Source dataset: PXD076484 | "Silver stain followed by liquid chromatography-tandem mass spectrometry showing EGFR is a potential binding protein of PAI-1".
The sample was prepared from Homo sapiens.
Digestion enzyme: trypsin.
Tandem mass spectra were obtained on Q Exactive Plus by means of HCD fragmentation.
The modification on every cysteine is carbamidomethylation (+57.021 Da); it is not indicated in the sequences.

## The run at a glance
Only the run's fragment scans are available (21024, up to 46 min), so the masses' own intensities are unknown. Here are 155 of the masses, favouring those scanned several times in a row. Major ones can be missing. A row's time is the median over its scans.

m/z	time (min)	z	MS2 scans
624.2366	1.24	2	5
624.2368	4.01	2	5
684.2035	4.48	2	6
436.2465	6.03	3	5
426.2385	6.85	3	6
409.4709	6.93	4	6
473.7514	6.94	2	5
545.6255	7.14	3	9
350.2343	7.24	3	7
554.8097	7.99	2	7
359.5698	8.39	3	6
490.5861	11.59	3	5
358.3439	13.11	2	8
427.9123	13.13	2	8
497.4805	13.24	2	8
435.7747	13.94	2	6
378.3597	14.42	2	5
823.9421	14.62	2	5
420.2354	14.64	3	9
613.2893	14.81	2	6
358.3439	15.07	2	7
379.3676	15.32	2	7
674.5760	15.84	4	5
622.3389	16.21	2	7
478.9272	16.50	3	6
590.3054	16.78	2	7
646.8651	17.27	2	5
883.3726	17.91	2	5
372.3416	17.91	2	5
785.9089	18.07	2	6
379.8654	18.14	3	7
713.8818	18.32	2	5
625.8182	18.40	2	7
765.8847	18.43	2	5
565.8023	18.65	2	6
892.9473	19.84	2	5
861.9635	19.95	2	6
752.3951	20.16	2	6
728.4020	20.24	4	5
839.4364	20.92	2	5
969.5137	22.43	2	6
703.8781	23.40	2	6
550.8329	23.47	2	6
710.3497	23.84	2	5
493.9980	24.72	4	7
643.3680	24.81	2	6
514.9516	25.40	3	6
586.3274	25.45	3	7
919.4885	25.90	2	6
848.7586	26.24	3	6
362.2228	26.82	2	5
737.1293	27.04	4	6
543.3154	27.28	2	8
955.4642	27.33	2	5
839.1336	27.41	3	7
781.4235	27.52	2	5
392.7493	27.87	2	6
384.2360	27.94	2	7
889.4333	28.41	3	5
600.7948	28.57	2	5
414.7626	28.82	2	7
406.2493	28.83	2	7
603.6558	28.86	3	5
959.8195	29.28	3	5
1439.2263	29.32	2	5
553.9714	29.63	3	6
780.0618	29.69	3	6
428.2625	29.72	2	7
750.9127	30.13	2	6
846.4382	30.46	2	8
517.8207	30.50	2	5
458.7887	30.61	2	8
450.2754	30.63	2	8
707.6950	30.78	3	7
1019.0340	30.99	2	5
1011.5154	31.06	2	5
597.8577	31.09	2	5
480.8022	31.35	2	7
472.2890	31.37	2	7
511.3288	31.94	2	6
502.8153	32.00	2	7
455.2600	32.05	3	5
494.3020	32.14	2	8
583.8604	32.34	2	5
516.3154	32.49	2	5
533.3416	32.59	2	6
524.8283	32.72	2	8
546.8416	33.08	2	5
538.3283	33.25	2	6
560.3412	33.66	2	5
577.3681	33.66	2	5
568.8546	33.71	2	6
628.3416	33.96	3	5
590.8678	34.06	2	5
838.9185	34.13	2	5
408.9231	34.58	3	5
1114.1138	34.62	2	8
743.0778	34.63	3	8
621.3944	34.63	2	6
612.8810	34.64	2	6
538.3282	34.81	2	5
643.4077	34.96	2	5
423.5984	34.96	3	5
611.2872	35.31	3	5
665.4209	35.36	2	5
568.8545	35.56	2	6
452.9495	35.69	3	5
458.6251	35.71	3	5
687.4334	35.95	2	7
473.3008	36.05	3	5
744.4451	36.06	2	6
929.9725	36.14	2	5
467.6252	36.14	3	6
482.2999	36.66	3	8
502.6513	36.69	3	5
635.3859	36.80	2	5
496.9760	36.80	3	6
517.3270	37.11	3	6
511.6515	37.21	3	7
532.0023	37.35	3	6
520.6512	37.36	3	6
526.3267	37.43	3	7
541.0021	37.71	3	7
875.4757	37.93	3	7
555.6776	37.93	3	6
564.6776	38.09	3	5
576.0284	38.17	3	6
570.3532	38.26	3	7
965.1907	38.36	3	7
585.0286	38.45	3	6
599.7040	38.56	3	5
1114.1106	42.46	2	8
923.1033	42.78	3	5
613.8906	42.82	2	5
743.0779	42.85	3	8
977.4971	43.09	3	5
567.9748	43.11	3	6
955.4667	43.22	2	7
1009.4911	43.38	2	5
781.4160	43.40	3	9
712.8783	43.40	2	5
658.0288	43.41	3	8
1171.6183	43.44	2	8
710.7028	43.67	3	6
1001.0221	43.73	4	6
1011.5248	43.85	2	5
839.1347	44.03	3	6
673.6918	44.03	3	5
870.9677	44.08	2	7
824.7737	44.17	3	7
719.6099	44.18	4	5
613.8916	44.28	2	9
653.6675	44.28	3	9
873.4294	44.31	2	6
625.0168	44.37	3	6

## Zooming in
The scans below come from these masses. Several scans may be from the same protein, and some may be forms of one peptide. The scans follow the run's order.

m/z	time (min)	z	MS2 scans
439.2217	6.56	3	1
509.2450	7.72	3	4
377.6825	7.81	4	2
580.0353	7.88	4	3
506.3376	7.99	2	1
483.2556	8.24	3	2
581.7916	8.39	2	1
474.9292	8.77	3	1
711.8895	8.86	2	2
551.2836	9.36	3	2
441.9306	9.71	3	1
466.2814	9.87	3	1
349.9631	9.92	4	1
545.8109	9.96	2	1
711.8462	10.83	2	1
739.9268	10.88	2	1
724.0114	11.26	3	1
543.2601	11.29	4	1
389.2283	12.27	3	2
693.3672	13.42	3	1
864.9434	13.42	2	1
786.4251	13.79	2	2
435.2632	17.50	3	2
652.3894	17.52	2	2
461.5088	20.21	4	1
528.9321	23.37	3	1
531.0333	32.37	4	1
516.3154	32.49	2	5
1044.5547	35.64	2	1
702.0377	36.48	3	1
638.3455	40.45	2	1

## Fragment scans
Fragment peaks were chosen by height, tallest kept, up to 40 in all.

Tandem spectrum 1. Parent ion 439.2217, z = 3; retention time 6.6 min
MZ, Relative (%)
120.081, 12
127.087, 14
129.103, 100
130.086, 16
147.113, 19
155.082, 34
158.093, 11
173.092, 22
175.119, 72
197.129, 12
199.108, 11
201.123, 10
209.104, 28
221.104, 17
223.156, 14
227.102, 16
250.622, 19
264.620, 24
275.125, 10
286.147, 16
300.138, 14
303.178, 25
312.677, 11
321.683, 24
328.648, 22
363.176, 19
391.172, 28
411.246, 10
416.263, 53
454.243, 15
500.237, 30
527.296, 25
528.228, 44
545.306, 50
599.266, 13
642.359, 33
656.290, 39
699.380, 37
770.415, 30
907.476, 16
Likeliest peptide: EAAHHAGPELQR (confidence 0.99)
Protein: Isoform 6 of Sodium bicarbonate cotransporter 3 (SLC4A7, Q9Y6M7-6) (or a close relative)
Assignments: y1 at 175.12; y2 at 303.18; y3 at 416.26; y4 at 545.31; y5 at 642.36; y5++ at 321.68; y6 at 699.38; y7 at 770.42; y8 at 907.48; y8++ at 454.24; y1-NH3 at 158.09; y4-H2O at 527.30; y5-H2O++ at 312.68; b4-H2O at 391.17; b5-H2O at 528.23; b5-H2O++ at 264.62; b6-H2O at 599.27; b6-H2O++ at 300.14; b7-H2O at 656.29; b7-H2O++ at 328.65; a2 at 173.09; internal GP-CO at 127.09; internal GP at 155.08; internal PE-CO at 199.11; internal AH at 209.10; internal PE at 227.10; internal HH at 275.13; internal HAGP at 363.18

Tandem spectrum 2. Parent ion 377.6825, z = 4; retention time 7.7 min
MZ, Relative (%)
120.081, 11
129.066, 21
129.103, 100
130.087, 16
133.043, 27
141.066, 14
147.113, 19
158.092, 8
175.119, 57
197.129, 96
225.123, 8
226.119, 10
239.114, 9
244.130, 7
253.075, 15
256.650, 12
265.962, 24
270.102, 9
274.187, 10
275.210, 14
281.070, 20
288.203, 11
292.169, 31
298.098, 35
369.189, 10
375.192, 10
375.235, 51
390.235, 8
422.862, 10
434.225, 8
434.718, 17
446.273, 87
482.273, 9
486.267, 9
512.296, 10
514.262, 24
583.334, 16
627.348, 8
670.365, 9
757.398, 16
Likeliest peptide: ELCHT(-18.01)QSSHASLR (confidence 0.40); alternatively E(-18.01)LCHTQSSHASLR (confidence 0.30); alternatively ELCHTQS(-18.01)SHASLR (confidence 0.10)
Protein: Ribosome-binding protein 1 (RRBP1, Q9P2E9), if the peptide is right
Assignments for the first candidate: y1 at 175.12; y2 at 288.20; y3 at 375.24; y4 at 446.27; y5 at 583.33; y5++ at 292.17; y6 at 670.37; y7 at 757.40; y10+++ at 369.19; y1-NH3 at 158.09; y8-H2O++ at 434.23; y8-NH3++ at 434.72; b2-H2O at 225.12; imm(C(cam)) at 133.04

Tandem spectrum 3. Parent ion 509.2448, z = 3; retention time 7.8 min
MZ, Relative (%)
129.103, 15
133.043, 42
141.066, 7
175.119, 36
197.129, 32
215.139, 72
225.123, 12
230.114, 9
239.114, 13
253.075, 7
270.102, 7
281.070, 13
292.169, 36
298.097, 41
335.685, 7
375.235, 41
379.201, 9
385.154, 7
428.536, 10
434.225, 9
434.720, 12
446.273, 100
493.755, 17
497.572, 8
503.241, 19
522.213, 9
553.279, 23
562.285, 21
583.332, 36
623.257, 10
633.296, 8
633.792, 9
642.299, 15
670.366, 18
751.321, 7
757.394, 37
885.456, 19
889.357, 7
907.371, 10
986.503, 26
Likeliest peptide: ELCHTQSSHASLR (confidence 0.99)
Protein: Ribosome-binding protein 1 (RRBP1, Q9P2E9)
Assignments: y1 at 175.12; y3 at 375.24; y4 at 446.27; y5 at 583.33; y5++ at 292.17; y6 at 670.37; y6++ at 335.69; y7 at 757.39; y7++ at 379.20; y8 at 885.46; y9 at 986.50; y9++ at 493.76; y10++ at 562.29; y11++ at 642.30; y11+++ at 428.54; y8-H2O++ at 434.23; y8-NH3++ at 434.72; y10-H2O++ at 553.28; y11-H2O++ at 633.30; y11-NH3++ at 633.79; b2-H2O at 225.12; b3-H2O at 385.15; b4-H2O at 522.21; b5-H2O at 623.26; b6-H2O at 751.32; a2 at 215.14; precursor-H2O+++ at 503.24; internal TQ at 230.11; internal HT at 239.11; internal CH-CO at 270.10; internal CH at 298.10; imm(C(cam)) at 133.04

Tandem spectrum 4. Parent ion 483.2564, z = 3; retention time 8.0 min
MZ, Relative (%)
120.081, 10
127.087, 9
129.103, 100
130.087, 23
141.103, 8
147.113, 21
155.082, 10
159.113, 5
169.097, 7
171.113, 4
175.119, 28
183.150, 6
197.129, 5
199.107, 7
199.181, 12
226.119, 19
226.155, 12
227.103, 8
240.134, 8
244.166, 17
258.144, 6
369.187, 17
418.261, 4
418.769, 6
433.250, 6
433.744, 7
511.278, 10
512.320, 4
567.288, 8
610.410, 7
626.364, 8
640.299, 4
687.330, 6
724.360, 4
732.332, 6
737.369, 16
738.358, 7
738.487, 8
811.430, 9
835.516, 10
Likeliest peptide: LRELNKEM(+15.99)AAEK (confidence 0.90)
Protein: Ribosome-binding protein 1 (RRBP1, Q9P2E9)
Assignments: y1 at 147.11; b4 at 512.32; b5 at 626.36; y1-H2O at 129.10; y1-NH3 at 130.09; y2-H2O at 258.14; b2-NH3++ at 127.09; b7-H2O++ at 433.25; b7-NH3++ at 433.74

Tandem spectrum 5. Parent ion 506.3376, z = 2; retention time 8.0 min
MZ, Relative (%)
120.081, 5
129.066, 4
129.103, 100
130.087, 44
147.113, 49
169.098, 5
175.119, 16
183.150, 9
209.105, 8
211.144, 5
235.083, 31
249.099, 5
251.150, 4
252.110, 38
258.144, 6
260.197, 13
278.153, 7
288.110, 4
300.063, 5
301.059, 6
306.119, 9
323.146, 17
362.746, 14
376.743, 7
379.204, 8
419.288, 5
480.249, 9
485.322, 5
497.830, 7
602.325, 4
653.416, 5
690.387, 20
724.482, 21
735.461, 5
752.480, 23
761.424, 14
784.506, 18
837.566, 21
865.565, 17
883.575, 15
Likeliest peptide: KVTRPAVLK (confidence 0.99)
Protein: Rho guanine nucleotide exchange factor 2 (ARHGEF2, Q92974)
Assignments: y1 at 147.11; y2 at 260.20; y7 at 784.51; y8 at 883.58; b4 at 485.32; b6 at 653.42; b7 at 752.48; b7++ at 376.74; b8 at 865.57; y1-H2O at 129.10; y1-NH3 at 130.09; b2-NH3 at 211.14; b7-NH3 at 735.46; a7 at 724.48; a8 at 837.57; precursor-NH3++ at 497.83
Probable second peptide in the scan: NHAPITTMK, 2+, precursor 506.77. Ions: b2 at 252.11; y2 at 278.15; b3 at 323.15; y3 at 379.20; y4 at 480.25; y6 at 690.39; y7 at 761.42

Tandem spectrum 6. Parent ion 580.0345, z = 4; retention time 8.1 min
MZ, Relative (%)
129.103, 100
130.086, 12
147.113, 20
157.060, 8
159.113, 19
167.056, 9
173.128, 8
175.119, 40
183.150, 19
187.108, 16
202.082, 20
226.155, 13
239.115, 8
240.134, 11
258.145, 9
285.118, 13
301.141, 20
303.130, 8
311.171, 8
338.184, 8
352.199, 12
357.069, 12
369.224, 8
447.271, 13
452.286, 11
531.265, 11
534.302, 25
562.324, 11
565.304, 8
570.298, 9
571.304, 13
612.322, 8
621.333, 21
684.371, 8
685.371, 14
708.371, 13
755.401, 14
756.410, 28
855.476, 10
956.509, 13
Likeliest peptide: KPLTTSGFHHSEEGTSSSGSKR (confidence 0.90)
Protein: Centrosomal protein of 170 kDa (CEP170, Q5SW79)
Assignments: y1 at 175.12; y4 at 447.27; y5 at 534.30; y6 at 621.33; y6++ at 311.17; y7 at 708.37; b2 at 226.16

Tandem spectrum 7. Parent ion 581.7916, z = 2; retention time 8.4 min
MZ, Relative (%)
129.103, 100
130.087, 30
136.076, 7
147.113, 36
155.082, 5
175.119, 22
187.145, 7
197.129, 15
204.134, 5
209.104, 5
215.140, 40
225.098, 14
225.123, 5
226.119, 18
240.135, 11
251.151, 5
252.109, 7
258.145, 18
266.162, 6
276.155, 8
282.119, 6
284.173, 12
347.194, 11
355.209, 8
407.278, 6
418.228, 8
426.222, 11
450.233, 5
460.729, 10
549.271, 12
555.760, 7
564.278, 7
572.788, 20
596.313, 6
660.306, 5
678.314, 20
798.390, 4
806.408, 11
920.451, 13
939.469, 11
Likeliest peptide: ELNKEMAAEK (confidence 0.99)
Protein: Ribosome-binding protein 1 (RRBP1, Q9P2E9)
Assignments: y1 at 147.11; y2 at 276.16; y3 at 347.19; y4 at 418.23; y5 at 549.27; y6 at 678.31; y7 at 806.41; y8 at 920.45; y8++ at 460.73; y1-H2O at 129.10; y1-NH3 at 130.09; y2-H2O at 258.15; y6-H2O at 660.31; b2-H2O at 225.12; b7-H2O at 798.39; a2 at 215.14; precursor-H2O++ at 572.79

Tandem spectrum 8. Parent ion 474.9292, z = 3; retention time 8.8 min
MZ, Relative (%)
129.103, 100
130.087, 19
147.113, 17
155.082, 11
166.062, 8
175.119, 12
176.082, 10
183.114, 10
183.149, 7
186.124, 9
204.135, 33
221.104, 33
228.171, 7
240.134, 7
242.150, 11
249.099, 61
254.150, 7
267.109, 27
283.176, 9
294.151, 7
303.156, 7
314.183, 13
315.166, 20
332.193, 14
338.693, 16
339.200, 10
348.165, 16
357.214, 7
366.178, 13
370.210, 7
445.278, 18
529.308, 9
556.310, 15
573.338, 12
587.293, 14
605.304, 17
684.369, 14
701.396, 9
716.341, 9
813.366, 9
Likeliest peptide: EHVKEVQQLQGK (confidence 0.99)
Protein: Ribosome-binding protein 1 (RRBP1, Q9P2E9)
Assignments: y1 at 147.11; y2 at 204.14; y3 at 332.19; y4 at 445.28; y5 at 573.34; y6 at 701.40; y9++ at 529.31; b2 at 267.11; b3 at 366.18; y1-H2O at 129.10; y1-NH3 at 130.09; y2-H2O at 186.12; y3-H2O at 314.18; y3-NH3 at 315.17; y5-NH3 at 556.31; y6-NH3 at 684.37; b2-H2O at 249.10; b3-H2O at 348.17; b5-H2O at 605.30; b5-H2O++ at 303.16; internal VK at 228.17; internal QL at 242.15; internal VKE at 357.21; internal QQL at 370.21

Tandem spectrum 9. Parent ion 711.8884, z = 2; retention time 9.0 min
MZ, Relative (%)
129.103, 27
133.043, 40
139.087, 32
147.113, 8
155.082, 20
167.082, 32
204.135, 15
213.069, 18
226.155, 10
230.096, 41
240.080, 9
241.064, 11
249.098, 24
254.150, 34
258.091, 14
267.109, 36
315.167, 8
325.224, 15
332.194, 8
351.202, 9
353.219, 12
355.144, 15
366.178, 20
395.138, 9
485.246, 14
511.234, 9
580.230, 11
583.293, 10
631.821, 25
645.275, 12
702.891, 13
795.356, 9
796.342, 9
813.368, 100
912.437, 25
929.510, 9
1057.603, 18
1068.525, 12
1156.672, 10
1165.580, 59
Same neutral mass as scan 8, in a different charge state and at about the same time. Recurring here: scan 8's b2, b3, y1, y2 and y3.
Likeliest peptide: EHVKEVQQLQGK (confidence 0.99)
Protein: Ribosome-binding protein 1 (RRBP1, Q9P2E9)
Assignments: y1 at 147.11; y2 at 204.14; y3 at 332.19; y6++ at 351.20; y8 at 929.51; y9 at 1057.60; y10 at 1156.67; b2 at 267.11; b3 at 366.18; y1-H2O at 129.10; y3-NH3 at 315.17; b2-H2O at 249.10; precursor-H2O++ at 702.89
Probable second peptide in the scan: CPPGVVPACHNSK, 2+, precursor 711.84. Ions: b2 at 258.09; b3 at 355.14; y4 at 485.25; b5 at 511.23; y5 at 645.28; y7 at 813.37; y8 at 912.44; y10 at 1068.53; y11 at 1165.58

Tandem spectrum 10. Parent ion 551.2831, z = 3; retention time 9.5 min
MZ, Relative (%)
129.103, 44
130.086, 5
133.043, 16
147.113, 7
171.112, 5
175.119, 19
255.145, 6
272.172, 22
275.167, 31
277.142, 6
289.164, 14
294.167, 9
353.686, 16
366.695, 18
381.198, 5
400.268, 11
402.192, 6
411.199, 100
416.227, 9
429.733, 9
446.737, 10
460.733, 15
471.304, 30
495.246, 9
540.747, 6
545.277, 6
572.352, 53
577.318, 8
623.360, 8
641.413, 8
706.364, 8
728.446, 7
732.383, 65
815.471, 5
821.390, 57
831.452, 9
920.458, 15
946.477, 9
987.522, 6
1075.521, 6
Likeliest peptide: HRSPVEDVCTAKPR (confidence 0.99)
Protein: Antithrombin-III (SERPINC1, P41361, Bos taurus), a common contaminant
Assignments: y1 at 175.12; y2 at 272.17; y3 at 400.27; y4 at 471.30; y5 at 572.35; y6 at 732.38; y6++ at 366.70; y7 at 831.45; y7++ at 416.23; y8 at 946.48; y9 at 1075.52; b2 at 294.17; b3 at 381.20; b5 at 577.32; b5++ at 289.16; b6 at 706.36; b6++ at 353.69; b7 at 821.39; b7++ at 411.20; b8 at 920.46; b8++ at 460.73; b9++ at 540.75; y2-NH3 at 255.15; b2-NH3 at 277.14; b7-H2O++ at 402.19; precursor-H2O+++ at 545.28; imm(C(cam)) at 133.04

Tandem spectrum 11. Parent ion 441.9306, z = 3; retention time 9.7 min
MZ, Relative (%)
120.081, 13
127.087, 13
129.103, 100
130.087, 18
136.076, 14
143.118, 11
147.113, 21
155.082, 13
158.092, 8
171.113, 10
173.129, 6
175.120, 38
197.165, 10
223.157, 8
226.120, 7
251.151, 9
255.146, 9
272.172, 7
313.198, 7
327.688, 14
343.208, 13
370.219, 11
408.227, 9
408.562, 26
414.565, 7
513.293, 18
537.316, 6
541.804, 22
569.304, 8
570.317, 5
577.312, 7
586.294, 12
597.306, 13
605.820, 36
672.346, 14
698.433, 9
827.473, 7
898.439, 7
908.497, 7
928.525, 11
Likeliest peptide: KLGPTEGRPQLK (confidence 0.99)
Protein: Small ribosomal subunit protein uS12m (MRPS12, O15235)
Assignments: y1 at 147.11; y6 at 698.43; y7 at 827.47; y8 at 928.53; y9++ at 513.29; y10++ at 541.80; y1-H2O at 129.10; y1-NH3 at 130.09

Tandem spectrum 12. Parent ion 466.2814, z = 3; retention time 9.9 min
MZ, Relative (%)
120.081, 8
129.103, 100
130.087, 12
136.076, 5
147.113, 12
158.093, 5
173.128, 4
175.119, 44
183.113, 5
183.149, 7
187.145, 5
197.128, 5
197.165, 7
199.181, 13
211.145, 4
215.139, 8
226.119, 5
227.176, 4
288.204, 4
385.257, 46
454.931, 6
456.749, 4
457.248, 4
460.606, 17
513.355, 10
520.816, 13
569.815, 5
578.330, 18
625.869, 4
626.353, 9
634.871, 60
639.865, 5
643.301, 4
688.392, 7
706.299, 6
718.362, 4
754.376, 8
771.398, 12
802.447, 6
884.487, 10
Likeliest peptide: KLDREEIKPIR (confidence 0.99)
Protein: Carnitine O-palmitoyltransferase 1, liver isoform (CPT1A, P50416)
Assignments: y1 at 175.12; y2 at 288.20; y3 at 385.26; y4 at 513.36; y8++ at 520.82; y9++ at 578.33; y10++ at 634.87; b6 at 771.40; b7 at 884.49; y1-NH3 at 158.09; y9-NH3++ at 569.82; y10-H2O++ at 625.87; y10-NH3++ at 626.35; b6-NH3 at 754.38; precursor-NH3+++ at 460.61; internal PI-CO at 183.15; internal PI at 211.15

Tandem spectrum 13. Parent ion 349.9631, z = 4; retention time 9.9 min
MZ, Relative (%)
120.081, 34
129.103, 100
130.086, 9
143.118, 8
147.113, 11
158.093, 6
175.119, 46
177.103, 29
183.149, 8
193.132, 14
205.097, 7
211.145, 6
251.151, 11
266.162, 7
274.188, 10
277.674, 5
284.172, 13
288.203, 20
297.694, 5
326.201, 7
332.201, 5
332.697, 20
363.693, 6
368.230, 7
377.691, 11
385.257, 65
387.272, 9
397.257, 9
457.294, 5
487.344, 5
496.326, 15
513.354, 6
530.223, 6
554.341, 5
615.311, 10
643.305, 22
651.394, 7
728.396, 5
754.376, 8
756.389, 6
The same neutral mass as scan 12, in a different charge state and at about the same time. Shared peaks include scan 12's y1, y2, y3 and y4.
Likeliest peptide: KLDREEIKPIR (confidence 0.90)
Protein: Carnitine O-palmitoyltransferase 1, liver isoform (CPT1A, P50416)
Assignments: y1 at 175.12; y2 at 288.20; y3 at 385.26; y3++ at 193.13; y4 at 513.35; y1-NH3 at 158.09; y3-NH3 at 368.23; y4-NH3 at 496.33; b6-NH3 at 754.38; b6-NH3++ at 377.69; internal DREE at 530.22

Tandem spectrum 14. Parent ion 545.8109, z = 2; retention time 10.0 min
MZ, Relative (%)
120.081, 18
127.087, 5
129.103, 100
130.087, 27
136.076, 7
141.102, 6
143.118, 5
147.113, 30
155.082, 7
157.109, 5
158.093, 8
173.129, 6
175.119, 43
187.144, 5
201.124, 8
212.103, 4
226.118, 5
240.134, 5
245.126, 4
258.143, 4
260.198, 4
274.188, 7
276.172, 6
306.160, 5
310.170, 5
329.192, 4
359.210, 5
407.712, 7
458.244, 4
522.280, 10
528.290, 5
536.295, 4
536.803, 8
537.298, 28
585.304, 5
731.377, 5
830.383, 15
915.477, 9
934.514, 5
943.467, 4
Likeliest peptide: RGGPPGPPISR (confidence 0.90)
Protein: Eukaryotic translation initiation factor 4 gamma 1 (EIF4G1, Q04637)
Assignments: y1 at 175.12; y10 at 934.51; b6 at 522.28; b7++ at 310.17; y1-H2O at 157.11; y1-NH3 at 158.09; y2-NH3 at 245.13; y5-H2O++ at 276.17; precursor-H2O++ at 536.80; precursor-NH3++ at 537.30; internal GGP at 212.10

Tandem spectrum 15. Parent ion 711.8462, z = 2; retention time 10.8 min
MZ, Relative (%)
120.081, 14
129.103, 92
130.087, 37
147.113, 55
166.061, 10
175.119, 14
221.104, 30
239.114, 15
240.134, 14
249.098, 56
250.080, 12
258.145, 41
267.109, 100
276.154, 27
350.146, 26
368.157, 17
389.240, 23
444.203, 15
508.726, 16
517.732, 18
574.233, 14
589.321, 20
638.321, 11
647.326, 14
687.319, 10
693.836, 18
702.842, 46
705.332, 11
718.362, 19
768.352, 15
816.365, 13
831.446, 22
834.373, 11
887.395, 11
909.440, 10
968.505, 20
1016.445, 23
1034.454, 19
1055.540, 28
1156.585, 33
Likeliest peptide: EHTSHLEAELEK (confidence 0.99)
Protein: Ribosome-binding protein 1 (RRBP1, Q9P2E9)
Assignments: y1 at 147.11; y2 at 276.15; y3 at 389.24; y5 at 589.32; y6 at 718.36; y7 at 831.45; y8 at 968.51; y9 at 1055.54; y10 at 1156.59; y11++ at 647.33; b2 at 267.11; b3 at 368.16; b6 at 705.33; b7 at 834.37; b9 at 1034.45; b9++ at 517.73; y1-H2O at 129.10; y1-NH3 at 130.09; y2-H2O at 258.15; y11-H2O++ at 638.32; b2-H2O at 249.10; b3-H2O at 350.15; b5-H2O at 574.23; b6-H2O at 687.32; b7-H2O at 816.37; b8-H2O at 887.40; b8-H2O++ at 444.20; b9-H2O at 1016.45; b9-H2O++ at 508.73; a2 at 239.11; precursor-H2O++ at 702.84

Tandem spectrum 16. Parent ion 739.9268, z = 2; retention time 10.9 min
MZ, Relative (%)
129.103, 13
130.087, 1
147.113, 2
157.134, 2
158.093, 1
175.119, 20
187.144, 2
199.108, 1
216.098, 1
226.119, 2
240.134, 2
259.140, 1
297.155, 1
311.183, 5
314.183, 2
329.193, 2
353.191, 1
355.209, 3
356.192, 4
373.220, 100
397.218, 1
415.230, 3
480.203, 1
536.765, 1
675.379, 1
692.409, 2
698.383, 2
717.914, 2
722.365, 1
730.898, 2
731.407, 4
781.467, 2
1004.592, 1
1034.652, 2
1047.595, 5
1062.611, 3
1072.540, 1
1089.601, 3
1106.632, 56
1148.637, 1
Likeliest peptide: ANKTPLRPLDPTR (confidence 0.90)
Protein: Eukaryotic translation initiation factor 4 gamma 1 (EIF4G1, Q04637)
Assignments: y1 at 175.12; y3 at 373.22; y6 at 698.38; b3 at 314.18; b4 at 415.23; b7 at 781.47; b10 at 1106.63; y2-NH3 at 259.14; y3-H2O at 355.21; y3-NH3 at 356.19; y9-NH3 at 1047.60; y10-NH3 at 1148.64; b3-NH3 at 297.16; b4-H2O at 397.22; b10-NH3 at 1089.60; a2 at 158.09; precursor-NH3++ at 731.41; internal TP at 199.11; internal PLRPLD at 692.41

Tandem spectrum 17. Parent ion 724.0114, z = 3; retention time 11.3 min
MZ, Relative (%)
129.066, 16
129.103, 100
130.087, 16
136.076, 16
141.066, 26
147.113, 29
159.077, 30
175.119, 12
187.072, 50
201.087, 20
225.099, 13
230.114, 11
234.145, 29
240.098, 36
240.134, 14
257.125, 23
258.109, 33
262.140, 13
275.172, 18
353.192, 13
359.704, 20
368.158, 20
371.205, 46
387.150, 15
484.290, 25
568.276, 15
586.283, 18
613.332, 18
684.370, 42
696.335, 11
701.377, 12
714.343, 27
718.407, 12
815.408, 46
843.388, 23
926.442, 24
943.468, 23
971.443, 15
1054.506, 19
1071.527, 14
Likeliest peptide: ADAEKAQEQQQQMAELHSK (confidence 0.99)
Protein: Ribosome-binding protein 1 (RRBP1, Q9P2E9)
Assignments: y1 at 147.11; y2 at 234.15; y3 at 371.21; y4 at 484.29; y5 at 613.33; y6 at 684.37; y7 at 815.41; y8 at 943.47; y9 at 1071.53; b2 at 187.07; b3 at 258.11; b4 at 387.15; b6 at 586.28; b7 at 714.34; b8 at 843.39; b9 at 971.44; y1-H2O at 129.10; y1-NH3 at 130.09; y3-H2O at 353.19; y8-NH3 at 926.44; y9-NH3 at 1054.51; b3-H2O at 240.10; b6-H2O at 568.28; b7-H2O at 696.34; a2 at 159.08; a3 at 230.11; internal AE at 201.09; internal HS at 225.10; internal QQ at 257.13

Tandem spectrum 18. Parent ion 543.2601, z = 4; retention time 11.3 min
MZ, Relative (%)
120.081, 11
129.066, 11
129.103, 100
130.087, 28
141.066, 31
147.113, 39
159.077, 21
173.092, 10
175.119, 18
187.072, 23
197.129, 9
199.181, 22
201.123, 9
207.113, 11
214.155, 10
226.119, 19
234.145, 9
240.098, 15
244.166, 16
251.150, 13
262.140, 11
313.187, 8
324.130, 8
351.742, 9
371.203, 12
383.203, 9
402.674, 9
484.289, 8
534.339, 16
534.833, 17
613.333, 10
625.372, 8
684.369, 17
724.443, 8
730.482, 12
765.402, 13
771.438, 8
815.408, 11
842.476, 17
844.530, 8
The same neutral mass as scan 17, at another charge and at about the same time. Recurring here: scan 17's b2, y1, y2, y3, y4, y5, y6 and y7.
Likeliest peptide: ADAEKAQEQQQQMAELHSK (confidence 0.90)
Protein: Ribosome-binding protein 1 (RRBP1, Q9P2E9)
Assignments: y1 at 147.11; y2 at 234.15; y3 at 371.20; y4 at 484.29; y5 at 613.33; y6 at 684.37; y7 at 815.41; b2 at 187.07; y1-H2O at 129.10; y1-NH3 at 130.09; b3-H2O at 240.10; a2 at 159.08

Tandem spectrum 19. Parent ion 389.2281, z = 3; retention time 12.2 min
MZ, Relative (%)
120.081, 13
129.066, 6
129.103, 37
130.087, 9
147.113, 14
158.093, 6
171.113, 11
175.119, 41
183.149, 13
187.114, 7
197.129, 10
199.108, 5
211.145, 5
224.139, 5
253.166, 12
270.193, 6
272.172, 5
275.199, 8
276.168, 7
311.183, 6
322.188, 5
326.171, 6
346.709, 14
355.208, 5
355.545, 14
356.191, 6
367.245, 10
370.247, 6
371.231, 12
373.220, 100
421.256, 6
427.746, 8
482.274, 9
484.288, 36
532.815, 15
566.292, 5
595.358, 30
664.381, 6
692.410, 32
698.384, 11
Against scan 16, the neutral mass is about 313.18 Da lighter. Shared peaks include that scan's y1, y3 and y6.
Likeliest peptide: TPLRPLDPTR (confidence 0.99)
Protein: Eukaryotic translation initiation factor 4 gamma 1 (EIF4G1, Q04637)
Assignments: y1 at 175.12; y2 at 276.17; y3 at 373.22; y3++ at 187.11; y6 at 698.38; y7++ at 427.75; y8++ at 484.29; y9++ at 532.82; y9+++ at 355.55; b2 at 199.11; y1-NH3 at 158.09; y3-H2O at 355.21; y3-NH3 at 356.19; a2 at 171.11; internal PL-CO at 183.15; internal PL at 211.15; internal LR at 270.19; internal PLD at 326.17; internal PLR at 367.25; internal RPLD at 482.27; internal PLRPLD at 692.41

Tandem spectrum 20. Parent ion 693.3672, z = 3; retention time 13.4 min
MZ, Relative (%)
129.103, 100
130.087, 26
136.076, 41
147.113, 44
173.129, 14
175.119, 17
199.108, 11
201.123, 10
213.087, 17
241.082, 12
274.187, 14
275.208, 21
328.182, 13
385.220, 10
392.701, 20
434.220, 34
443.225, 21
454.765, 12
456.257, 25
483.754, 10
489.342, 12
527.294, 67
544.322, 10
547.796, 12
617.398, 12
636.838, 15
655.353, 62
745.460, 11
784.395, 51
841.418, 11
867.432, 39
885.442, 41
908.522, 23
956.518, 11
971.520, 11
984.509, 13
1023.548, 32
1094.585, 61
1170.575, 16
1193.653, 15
Likeliest peptide: RVEAAQETVADYQQTIKK (confidence 0.99)
Protein: Dynactin subunit 1 (DCTN1, Q14203)
Assignments: y1 at 147.11; y2 at 275.21; y4 at 489.34; y5 at 617.40; y6 at 745.46; y7 at 908.52; y7++ at 454.77; y8 at 1023.55; y9 at 1094.59; y9++ at 547.80; y10 at 1193.65; b3 at 385.22; b4 at 456.26; b5 at 527.29; b6 at 655.35; b6++ at 328.18; b7 at 784.40; b7++ at 392.70; b8 at 885.44; b8++ at 443.23; b9 at 984.51; b11 at 1170.58; y1-H2O at 129.10; y1-NH3 at 130.09; b8-H2O at 867.43; b8-H2O++ at 434.22; b9-H2O++ at 483.75; a9 at 956.52; internal TV-CO at 173.13; internal TV at 201.12; imm(Y) at 136.08

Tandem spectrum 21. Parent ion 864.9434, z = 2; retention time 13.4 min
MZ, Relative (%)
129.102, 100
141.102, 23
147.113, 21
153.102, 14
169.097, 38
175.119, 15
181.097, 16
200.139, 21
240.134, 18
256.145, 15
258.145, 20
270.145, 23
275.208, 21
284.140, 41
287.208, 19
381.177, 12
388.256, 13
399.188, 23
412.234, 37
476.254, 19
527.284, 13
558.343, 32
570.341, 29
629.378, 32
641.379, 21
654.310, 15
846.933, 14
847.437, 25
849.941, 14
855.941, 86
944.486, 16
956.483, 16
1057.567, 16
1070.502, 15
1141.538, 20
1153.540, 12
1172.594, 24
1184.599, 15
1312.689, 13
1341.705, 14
Likeliest peptide: unassigned

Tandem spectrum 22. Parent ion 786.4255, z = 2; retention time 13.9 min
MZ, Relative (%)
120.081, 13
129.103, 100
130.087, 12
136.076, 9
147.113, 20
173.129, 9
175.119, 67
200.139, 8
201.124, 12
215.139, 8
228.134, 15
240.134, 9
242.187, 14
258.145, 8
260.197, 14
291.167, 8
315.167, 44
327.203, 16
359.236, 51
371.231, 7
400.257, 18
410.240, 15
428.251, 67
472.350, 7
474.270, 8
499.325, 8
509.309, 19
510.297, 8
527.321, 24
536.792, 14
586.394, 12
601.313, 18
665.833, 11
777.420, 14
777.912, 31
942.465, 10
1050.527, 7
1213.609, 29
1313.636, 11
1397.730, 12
Likeliest peptide: LKEELEEARDIAR (confidence 0.99)
Protein: Eukaryotic translation initiation factor 4 gamma 1 (EIF4G1, Q04637)
Assignments: y1 at 175.12; y4 at 474.27; y9++ at 536.79; y10++ at 601.31; y11++ at 665.83; b2 at 242.19; b3 at 371.23; b10 at 1213.61; b12 at 1397.73; y11-NH3 at 1313.64; precursor-H2O++ at 777.42; precursor-NH3++ at 777.91

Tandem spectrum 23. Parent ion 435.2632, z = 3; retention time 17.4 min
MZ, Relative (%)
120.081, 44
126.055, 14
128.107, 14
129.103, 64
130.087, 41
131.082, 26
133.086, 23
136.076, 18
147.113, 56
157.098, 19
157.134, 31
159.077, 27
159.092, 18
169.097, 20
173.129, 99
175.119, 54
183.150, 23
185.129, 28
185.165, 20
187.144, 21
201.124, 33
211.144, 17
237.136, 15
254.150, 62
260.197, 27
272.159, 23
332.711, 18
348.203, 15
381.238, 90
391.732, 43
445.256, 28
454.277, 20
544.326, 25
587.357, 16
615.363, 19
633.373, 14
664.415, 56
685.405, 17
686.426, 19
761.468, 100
Likeliest peptide: ASLASLPPLHVAK (confidence 0.99)
Protein: Dynactin subunit 1 (DCTN1, Q14203)
Assignments: y1 at 147.11; y4 at 454.28; y6 at 664.42; y6++ at 332.71; y7 at 761.47; y7++ at 381.24; b2 at 159.08; b3 at 272.16; y1-H2O at 129.10; y1-NH3 at 130.09; y2-NH3 at 201.12; b3-H2O at 254.15; a2 at 131.08; internal LA-CO at 157.13; internal LP-CO at 183.15; internal LA at 185.13; internal LP at 211.14; internal HV at 237.14; internal PLH at 348.20; internal PPLH at 445.26; internal PPLHV at 544.33; internal PPLHVA at 615.36

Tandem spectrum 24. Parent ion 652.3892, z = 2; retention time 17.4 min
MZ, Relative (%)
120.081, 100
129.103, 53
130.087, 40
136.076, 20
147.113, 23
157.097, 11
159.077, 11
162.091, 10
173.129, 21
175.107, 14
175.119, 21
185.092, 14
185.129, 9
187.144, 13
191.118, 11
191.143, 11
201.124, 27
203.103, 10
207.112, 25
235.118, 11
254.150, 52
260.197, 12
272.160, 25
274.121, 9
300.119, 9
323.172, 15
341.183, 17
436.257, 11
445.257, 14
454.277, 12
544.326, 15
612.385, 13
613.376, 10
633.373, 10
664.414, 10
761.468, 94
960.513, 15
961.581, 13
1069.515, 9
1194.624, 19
The same neutral mass as scan 23, at another charge and at about the same time. Shared peaks include scan 23's b2, b3, y1, y4, y6 and y7.
Likeliest peptide: ASLASLPPLHVAK (confidence 0.99)
Protein: Dynactin subunit 1 (DCTN1, Q14203)
Assignments: y1 at 147.11; y4 at 454.28; y6 at 664.41; y7 at 761.47; y9 at 961.58; b2 at 159.08; b3 at 272.16; y1-H2O at 129.10; y1-NH3 at 130.09; y2-NH3 at 201.12; b3-H2O at 254.15; internal PPLH at 445.26; internal PPLHV at 544.33

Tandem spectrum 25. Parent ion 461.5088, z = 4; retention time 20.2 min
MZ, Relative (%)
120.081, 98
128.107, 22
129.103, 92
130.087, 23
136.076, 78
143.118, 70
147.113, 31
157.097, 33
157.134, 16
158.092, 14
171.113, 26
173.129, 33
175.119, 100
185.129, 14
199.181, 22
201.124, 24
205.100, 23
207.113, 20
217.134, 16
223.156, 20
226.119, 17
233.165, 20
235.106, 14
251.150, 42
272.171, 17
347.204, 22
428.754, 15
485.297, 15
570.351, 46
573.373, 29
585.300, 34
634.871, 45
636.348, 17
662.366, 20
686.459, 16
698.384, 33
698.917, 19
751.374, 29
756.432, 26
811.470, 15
Likeliest peptide: VTMDKEGLLLLSRPDR (confidence 0.99)
Protein: Inter-alpha-trypsin inhibitor heavy chain H4 (ITIH4, Q3T052, Bos taurus), a common contaminant
Assignments: y1 at 175.12; y7++ at 428.75; y8++ at 485.30; y10++ at 570.35; y11++ at 634.87; y12++ at 698.92; y13++ at 756.43; b2 at 201.12; y1-NH3 at 158.09; a2 at 173.13

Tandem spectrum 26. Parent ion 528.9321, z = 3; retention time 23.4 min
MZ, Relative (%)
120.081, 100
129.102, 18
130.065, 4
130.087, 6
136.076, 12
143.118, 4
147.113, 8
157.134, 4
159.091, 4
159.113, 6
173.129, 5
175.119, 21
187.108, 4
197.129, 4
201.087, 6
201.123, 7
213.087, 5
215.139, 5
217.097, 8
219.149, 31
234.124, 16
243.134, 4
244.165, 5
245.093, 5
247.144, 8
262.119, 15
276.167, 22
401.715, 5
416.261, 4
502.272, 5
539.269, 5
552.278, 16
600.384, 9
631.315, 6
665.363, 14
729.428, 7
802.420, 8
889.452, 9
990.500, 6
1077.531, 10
Likeliest peptide: VFNFSTSHIFETR (confidence 0.99)
Protein: Proteasome activator complex subunit 4 (PSME4, Q14997)
Assignments: y1 at 175.12; y2 at 276.17; y4 at 552.28; y5 at 665.36; y6 at 802.42; y6++ at 401.72; y7 at 889.45; y8 at 990.50; y9 at 1077.53; y9++ at 539.27; b2 at 247.14; a2 at 219.15; internal FN-CO at 234.12; internal FN at 262.12; imm(F) at 120.08

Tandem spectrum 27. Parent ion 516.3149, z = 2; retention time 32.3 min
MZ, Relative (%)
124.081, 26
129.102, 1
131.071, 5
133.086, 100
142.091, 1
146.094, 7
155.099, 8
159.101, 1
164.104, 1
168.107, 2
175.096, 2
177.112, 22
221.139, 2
Likeliest peptide: not identified

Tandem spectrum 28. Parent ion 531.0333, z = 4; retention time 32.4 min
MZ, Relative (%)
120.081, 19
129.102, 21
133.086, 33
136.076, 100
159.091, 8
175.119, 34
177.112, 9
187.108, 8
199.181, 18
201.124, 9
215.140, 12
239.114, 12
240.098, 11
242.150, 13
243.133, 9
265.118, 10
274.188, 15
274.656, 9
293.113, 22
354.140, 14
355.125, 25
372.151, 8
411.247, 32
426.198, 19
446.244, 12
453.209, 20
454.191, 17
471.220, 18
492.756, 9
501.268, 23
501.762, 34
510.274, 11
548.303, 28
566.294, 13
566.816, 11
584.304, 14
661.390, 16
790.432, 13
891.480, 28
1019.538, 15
Likeliest peptide: QQDVIYELIQTELHHVR (confidence 0.99)
Protein: Rho guanine nucleotide exchange factor 2 (ARHGEF2, Q92974)
Assignments: y1 at 175.12; y2 at 274.19; y3 at 411.25; y4 at 548.30; y4++ at 274.66; y5 at 661.39; y6 at 790.43; y7 at 891.48; y7++ at 446.24; y8 at 1019.54; y8++ at 510.27; y9++ at 566.82; b3 at 372.15; b4 at 471.22; b5 at 584.30; y8-H2O++ at 501.27; y8-NH3++ at 501.76; b2-H2O at 239.11; b2-NH3 at 240.10; b3-H2O at 354.14; b3-NH3 at 355.13; b4-H2O at 453.21; b4-NH3 at 454.19; b5-H2O at 566.29; internal EL-CO at 215.14; internal IQ at 242.15; internal EL at 243.13; internal YE-CO at 265.12; internal YE at 293.11; imm(Y) at 136.08

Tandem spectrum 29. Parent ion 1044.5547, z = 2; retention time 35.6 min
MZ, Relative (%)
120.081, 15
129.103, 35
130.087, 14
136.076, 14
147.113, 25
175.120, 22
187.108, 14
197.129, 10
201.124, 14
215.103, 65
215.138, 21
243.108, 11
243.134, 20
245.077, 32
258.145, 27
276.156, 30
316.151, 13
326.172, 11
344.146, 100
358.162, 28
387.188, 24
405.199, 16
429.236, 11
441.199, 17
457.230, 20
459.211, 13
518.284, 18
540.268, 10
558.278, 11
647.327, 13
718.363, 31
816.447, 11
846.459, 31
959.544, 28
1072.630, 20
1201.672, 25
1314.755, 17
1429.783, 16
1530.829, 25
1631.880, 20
Likeliest peptide: VDELTTDLEILKAEIEEK (confidence 0.99)
Protein: Dynactin subunit 1 (DCTN1, Q14203)
Assignments: y1 at 147.11; y2 at 276.16; y3 at 405.20; y4 at 518.28; y5 at 647.33; y6 at 718.36; y7 at 846.46; y8 at 959.54; y9 at 1072.63; y10 at 1201.67; y11 at 1314.76; y12 at 1429.78; y13 at 1530.83; y14 at 1631.88; y14++ at 816.45; b2 at 215.10; b3 at 344.15; b4 at 457.23; b5 at 558.28; y1-H2O at 129.10; y1-NH3 at 130.09; y2-H2O at 258.15; y3-H2O at 387.19; b5-H2O at 540.27; a2 at 187.11; a3 at 316.15; a4 at 429.24; internal LT-H2O at 197.13; internal LT at 215.14; internal EL at 243.13; internal DE at 245.08; internal DEL at 358.16; internal DELT at 459.21

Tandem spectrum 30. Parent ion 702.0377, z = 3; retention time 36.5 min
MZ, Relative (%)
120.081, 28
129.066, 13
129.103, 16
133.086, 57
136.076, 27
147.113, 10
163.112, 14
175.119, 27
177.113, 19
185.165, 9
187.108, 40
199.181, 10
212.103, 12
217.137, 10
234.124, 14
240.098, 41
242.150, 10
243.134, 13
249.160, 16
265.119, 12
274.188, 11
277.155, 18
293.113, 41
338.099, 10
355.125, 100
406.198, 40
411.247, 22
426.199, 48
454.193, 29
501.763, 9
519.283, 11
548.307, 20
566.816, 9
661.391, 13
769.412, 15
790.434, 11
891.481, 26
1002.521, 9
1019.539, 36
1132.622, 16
Against scan 28, the neutral mass is about 17.01 Da lighter. The peaks in common include scan 28's y2, y3, y4, y5, y6, y7, y8 and y9++.
Likeliest peptide: (-17.03)-QQDVIYELIQTELHHVR (confidence 0.90)
Protein: Rho guanine nucleotide exchange factor 2 (ARHGEF2, Q92974)
Assignments: y1 at 175.12; y2 at 274.19; y3 at 411.25; y4 at 548.31; y5 at 661.39; y6 at 790.43; y7 at 891.48; y8 at 1019.54; y9 at 1132.62; y9++ at 566.82; y12++ at 769.41; b2 at 240.10; b3 at 355.13; b4 at 454.19; y8-NH3 at 1002.52; y8-NH3++ at 501.76; b3-NH3 at 338.10; a2 at 212.10; a4 at 426.20; internal IQ at 242.15; internal EL at 243.13; internal IY-CO at 249.16; internal YE-CO at 265.12; internal IY at 277.16; internal YE at 293.11; internal IYE at 406.20; internal IYEL at 519.28; imm(Y) at 136.08

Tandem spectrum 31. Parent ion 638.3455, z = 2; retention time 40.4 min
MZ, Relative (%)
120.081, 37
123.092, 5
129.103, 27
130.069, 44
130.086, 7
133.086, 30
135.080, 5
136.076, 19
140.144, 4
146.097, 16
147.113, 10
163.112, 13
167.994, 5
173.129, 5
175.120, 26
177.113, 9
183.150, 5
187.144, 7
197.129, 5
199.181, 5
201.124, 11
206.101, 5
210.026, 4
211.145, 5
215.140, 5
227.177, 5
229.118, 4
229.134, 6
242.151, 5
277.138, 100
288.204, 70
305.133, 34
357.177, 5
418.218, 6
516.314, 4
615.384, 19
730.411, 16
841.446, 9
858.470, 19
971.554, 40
Likeliest peptide: (+26.02)-FMLQDVLDLR (confidence 0.90)
Protein: Eukaryotic translation initiation factor 4 gamma 1 (EIF4G1, Q04637) (or a close relative)
Assignments: y1 at 175.12; y2 at 288.20; y4 at 516.31; y5 at 615.38; y6 at 730.41; y7 at 858.47; y8 at 971.55; b2 at 305.13; b3 at 418.22; y7-NH3 at 841.45; a1 at 146.10; a2 at 277.14; internal LD-CO at 201.12; internal LD at 229.12; internal LQ at 242.15; internal LQD at 357.18; imm(F) at 120.08

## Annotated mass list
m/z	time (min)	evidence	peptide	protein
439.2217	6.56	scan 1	EAAHHAGPELQR	SLC4A7 (or a close relative)
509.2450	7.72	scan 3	ELCHTQSSHASLR	RRBP1
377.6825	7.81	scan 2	ELCHT(-18.01)QSSHASLR (only a guess)	RRBP1, if the peptide is right
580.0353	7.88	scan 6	KPLTTSGFHHSEEGTSSSGSKR	CEP170
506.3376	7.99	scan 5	KVTRPAVLK	ARHGEF2
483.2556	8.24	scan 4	LRELNKEM(+15.99)AAEK	RRBP1
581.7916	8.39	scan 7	ELNKEMAAEK	RRBP1
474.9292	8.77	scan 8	EHVKEVQQLQGK	RRBP1
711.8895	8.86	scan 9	EHVKEVQQLQGK	RRBP1
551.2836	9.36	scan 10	HRSPVEDVCTAKPR	SERPINC1 of Bos taurus, a contaminant
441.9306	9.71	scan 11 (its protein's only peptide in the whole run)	KLGPTEGRPQLK	MRPS12 (rests on one peptide)
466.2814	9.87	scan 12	KLDREEIKPIR	CPT1A
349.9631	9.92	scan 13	KLDREEIKPIR	CPT1A
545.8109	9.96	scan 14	RGGPPGPPISR	EIF4G1
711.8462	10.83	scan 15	EHTSHLEAELEK	RRBP1
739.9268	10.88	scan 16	ANKTPLRPLDPTR	EIF4G1
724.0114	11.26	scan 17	ADAEKAQEQQQQMAELHSK	RRBP1
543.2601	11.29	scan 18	ADAEKAQEQQQQMAELHSK	RRBP1
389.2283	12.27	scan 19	TPLRPLDPTR	EIF4G1
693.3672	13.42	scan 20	RVEAAQETVADYQQTIKK	DCTN1
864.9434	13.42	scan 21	unknown	-
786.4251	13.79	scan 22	LKEELEEARDIAR	EIF4G1
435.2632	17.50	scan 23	ASLASLPPLHVAK	DCTN1
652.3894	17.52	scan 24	ASLASLPPLHVAK	DCTN1
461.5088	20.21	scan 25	VTMDKEGLLLLSRPDR	ITIH4 of Bos taurus, a contaminant
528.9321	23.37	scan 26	VFNFSTSHIFETR	PSME4
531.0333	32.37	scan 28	QQDVIYELIQTELHHVR	ARHGEF2
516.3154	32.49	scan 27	probably an ethoxylated polymer, one of a series 44.026 Da apart in neutral mass	-
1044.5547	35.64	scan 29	VDELTTDLEILKAEIEEK	DCTN1
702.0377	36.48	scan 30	(-17.03)-QQDVIYELIQTELHHVR	ARHGEF2
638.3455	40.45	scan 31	(+26.02)-FMLQDVLDLR	EIF4G1 (or a close relative)

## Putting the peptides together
- Scans 3, 4, 7, 8, 9, 15, 17 and 18: 6 peptides of Ribosome-binding protein 1 (RRBP1, Q9P2E9). These scans cover residues 723-734, 768-779, 890-921 and 1196-1207 of its 1410 residues. Scan 2 may belong here too.
- Scans 5, 28 and 30: 2 peptides of Rho guanine nucleotide exchange factor 2 (ARHGEF2, Q92974). These scans cover residues 236-252 and 368-376 of its 986 residues.
- Scans 14, 16, 19, 22 and 31: 5 peptides of Eukaryotic translation initiation factor 4 gamma 1 (EIF4G1, Q04637). These scans cover residues 644-656, 880-892, 977-986 and 1032-1042 of its 1599 residues. 1 of the peptides could also come from a close relative.
- Scans 20, 23, 24 and 29: 3 peptides of Dynactin subunit 1 (DCTN1, Q14203). These scans cover residues 332-349, 502-519 and 1121-1133 of its 1278 residues.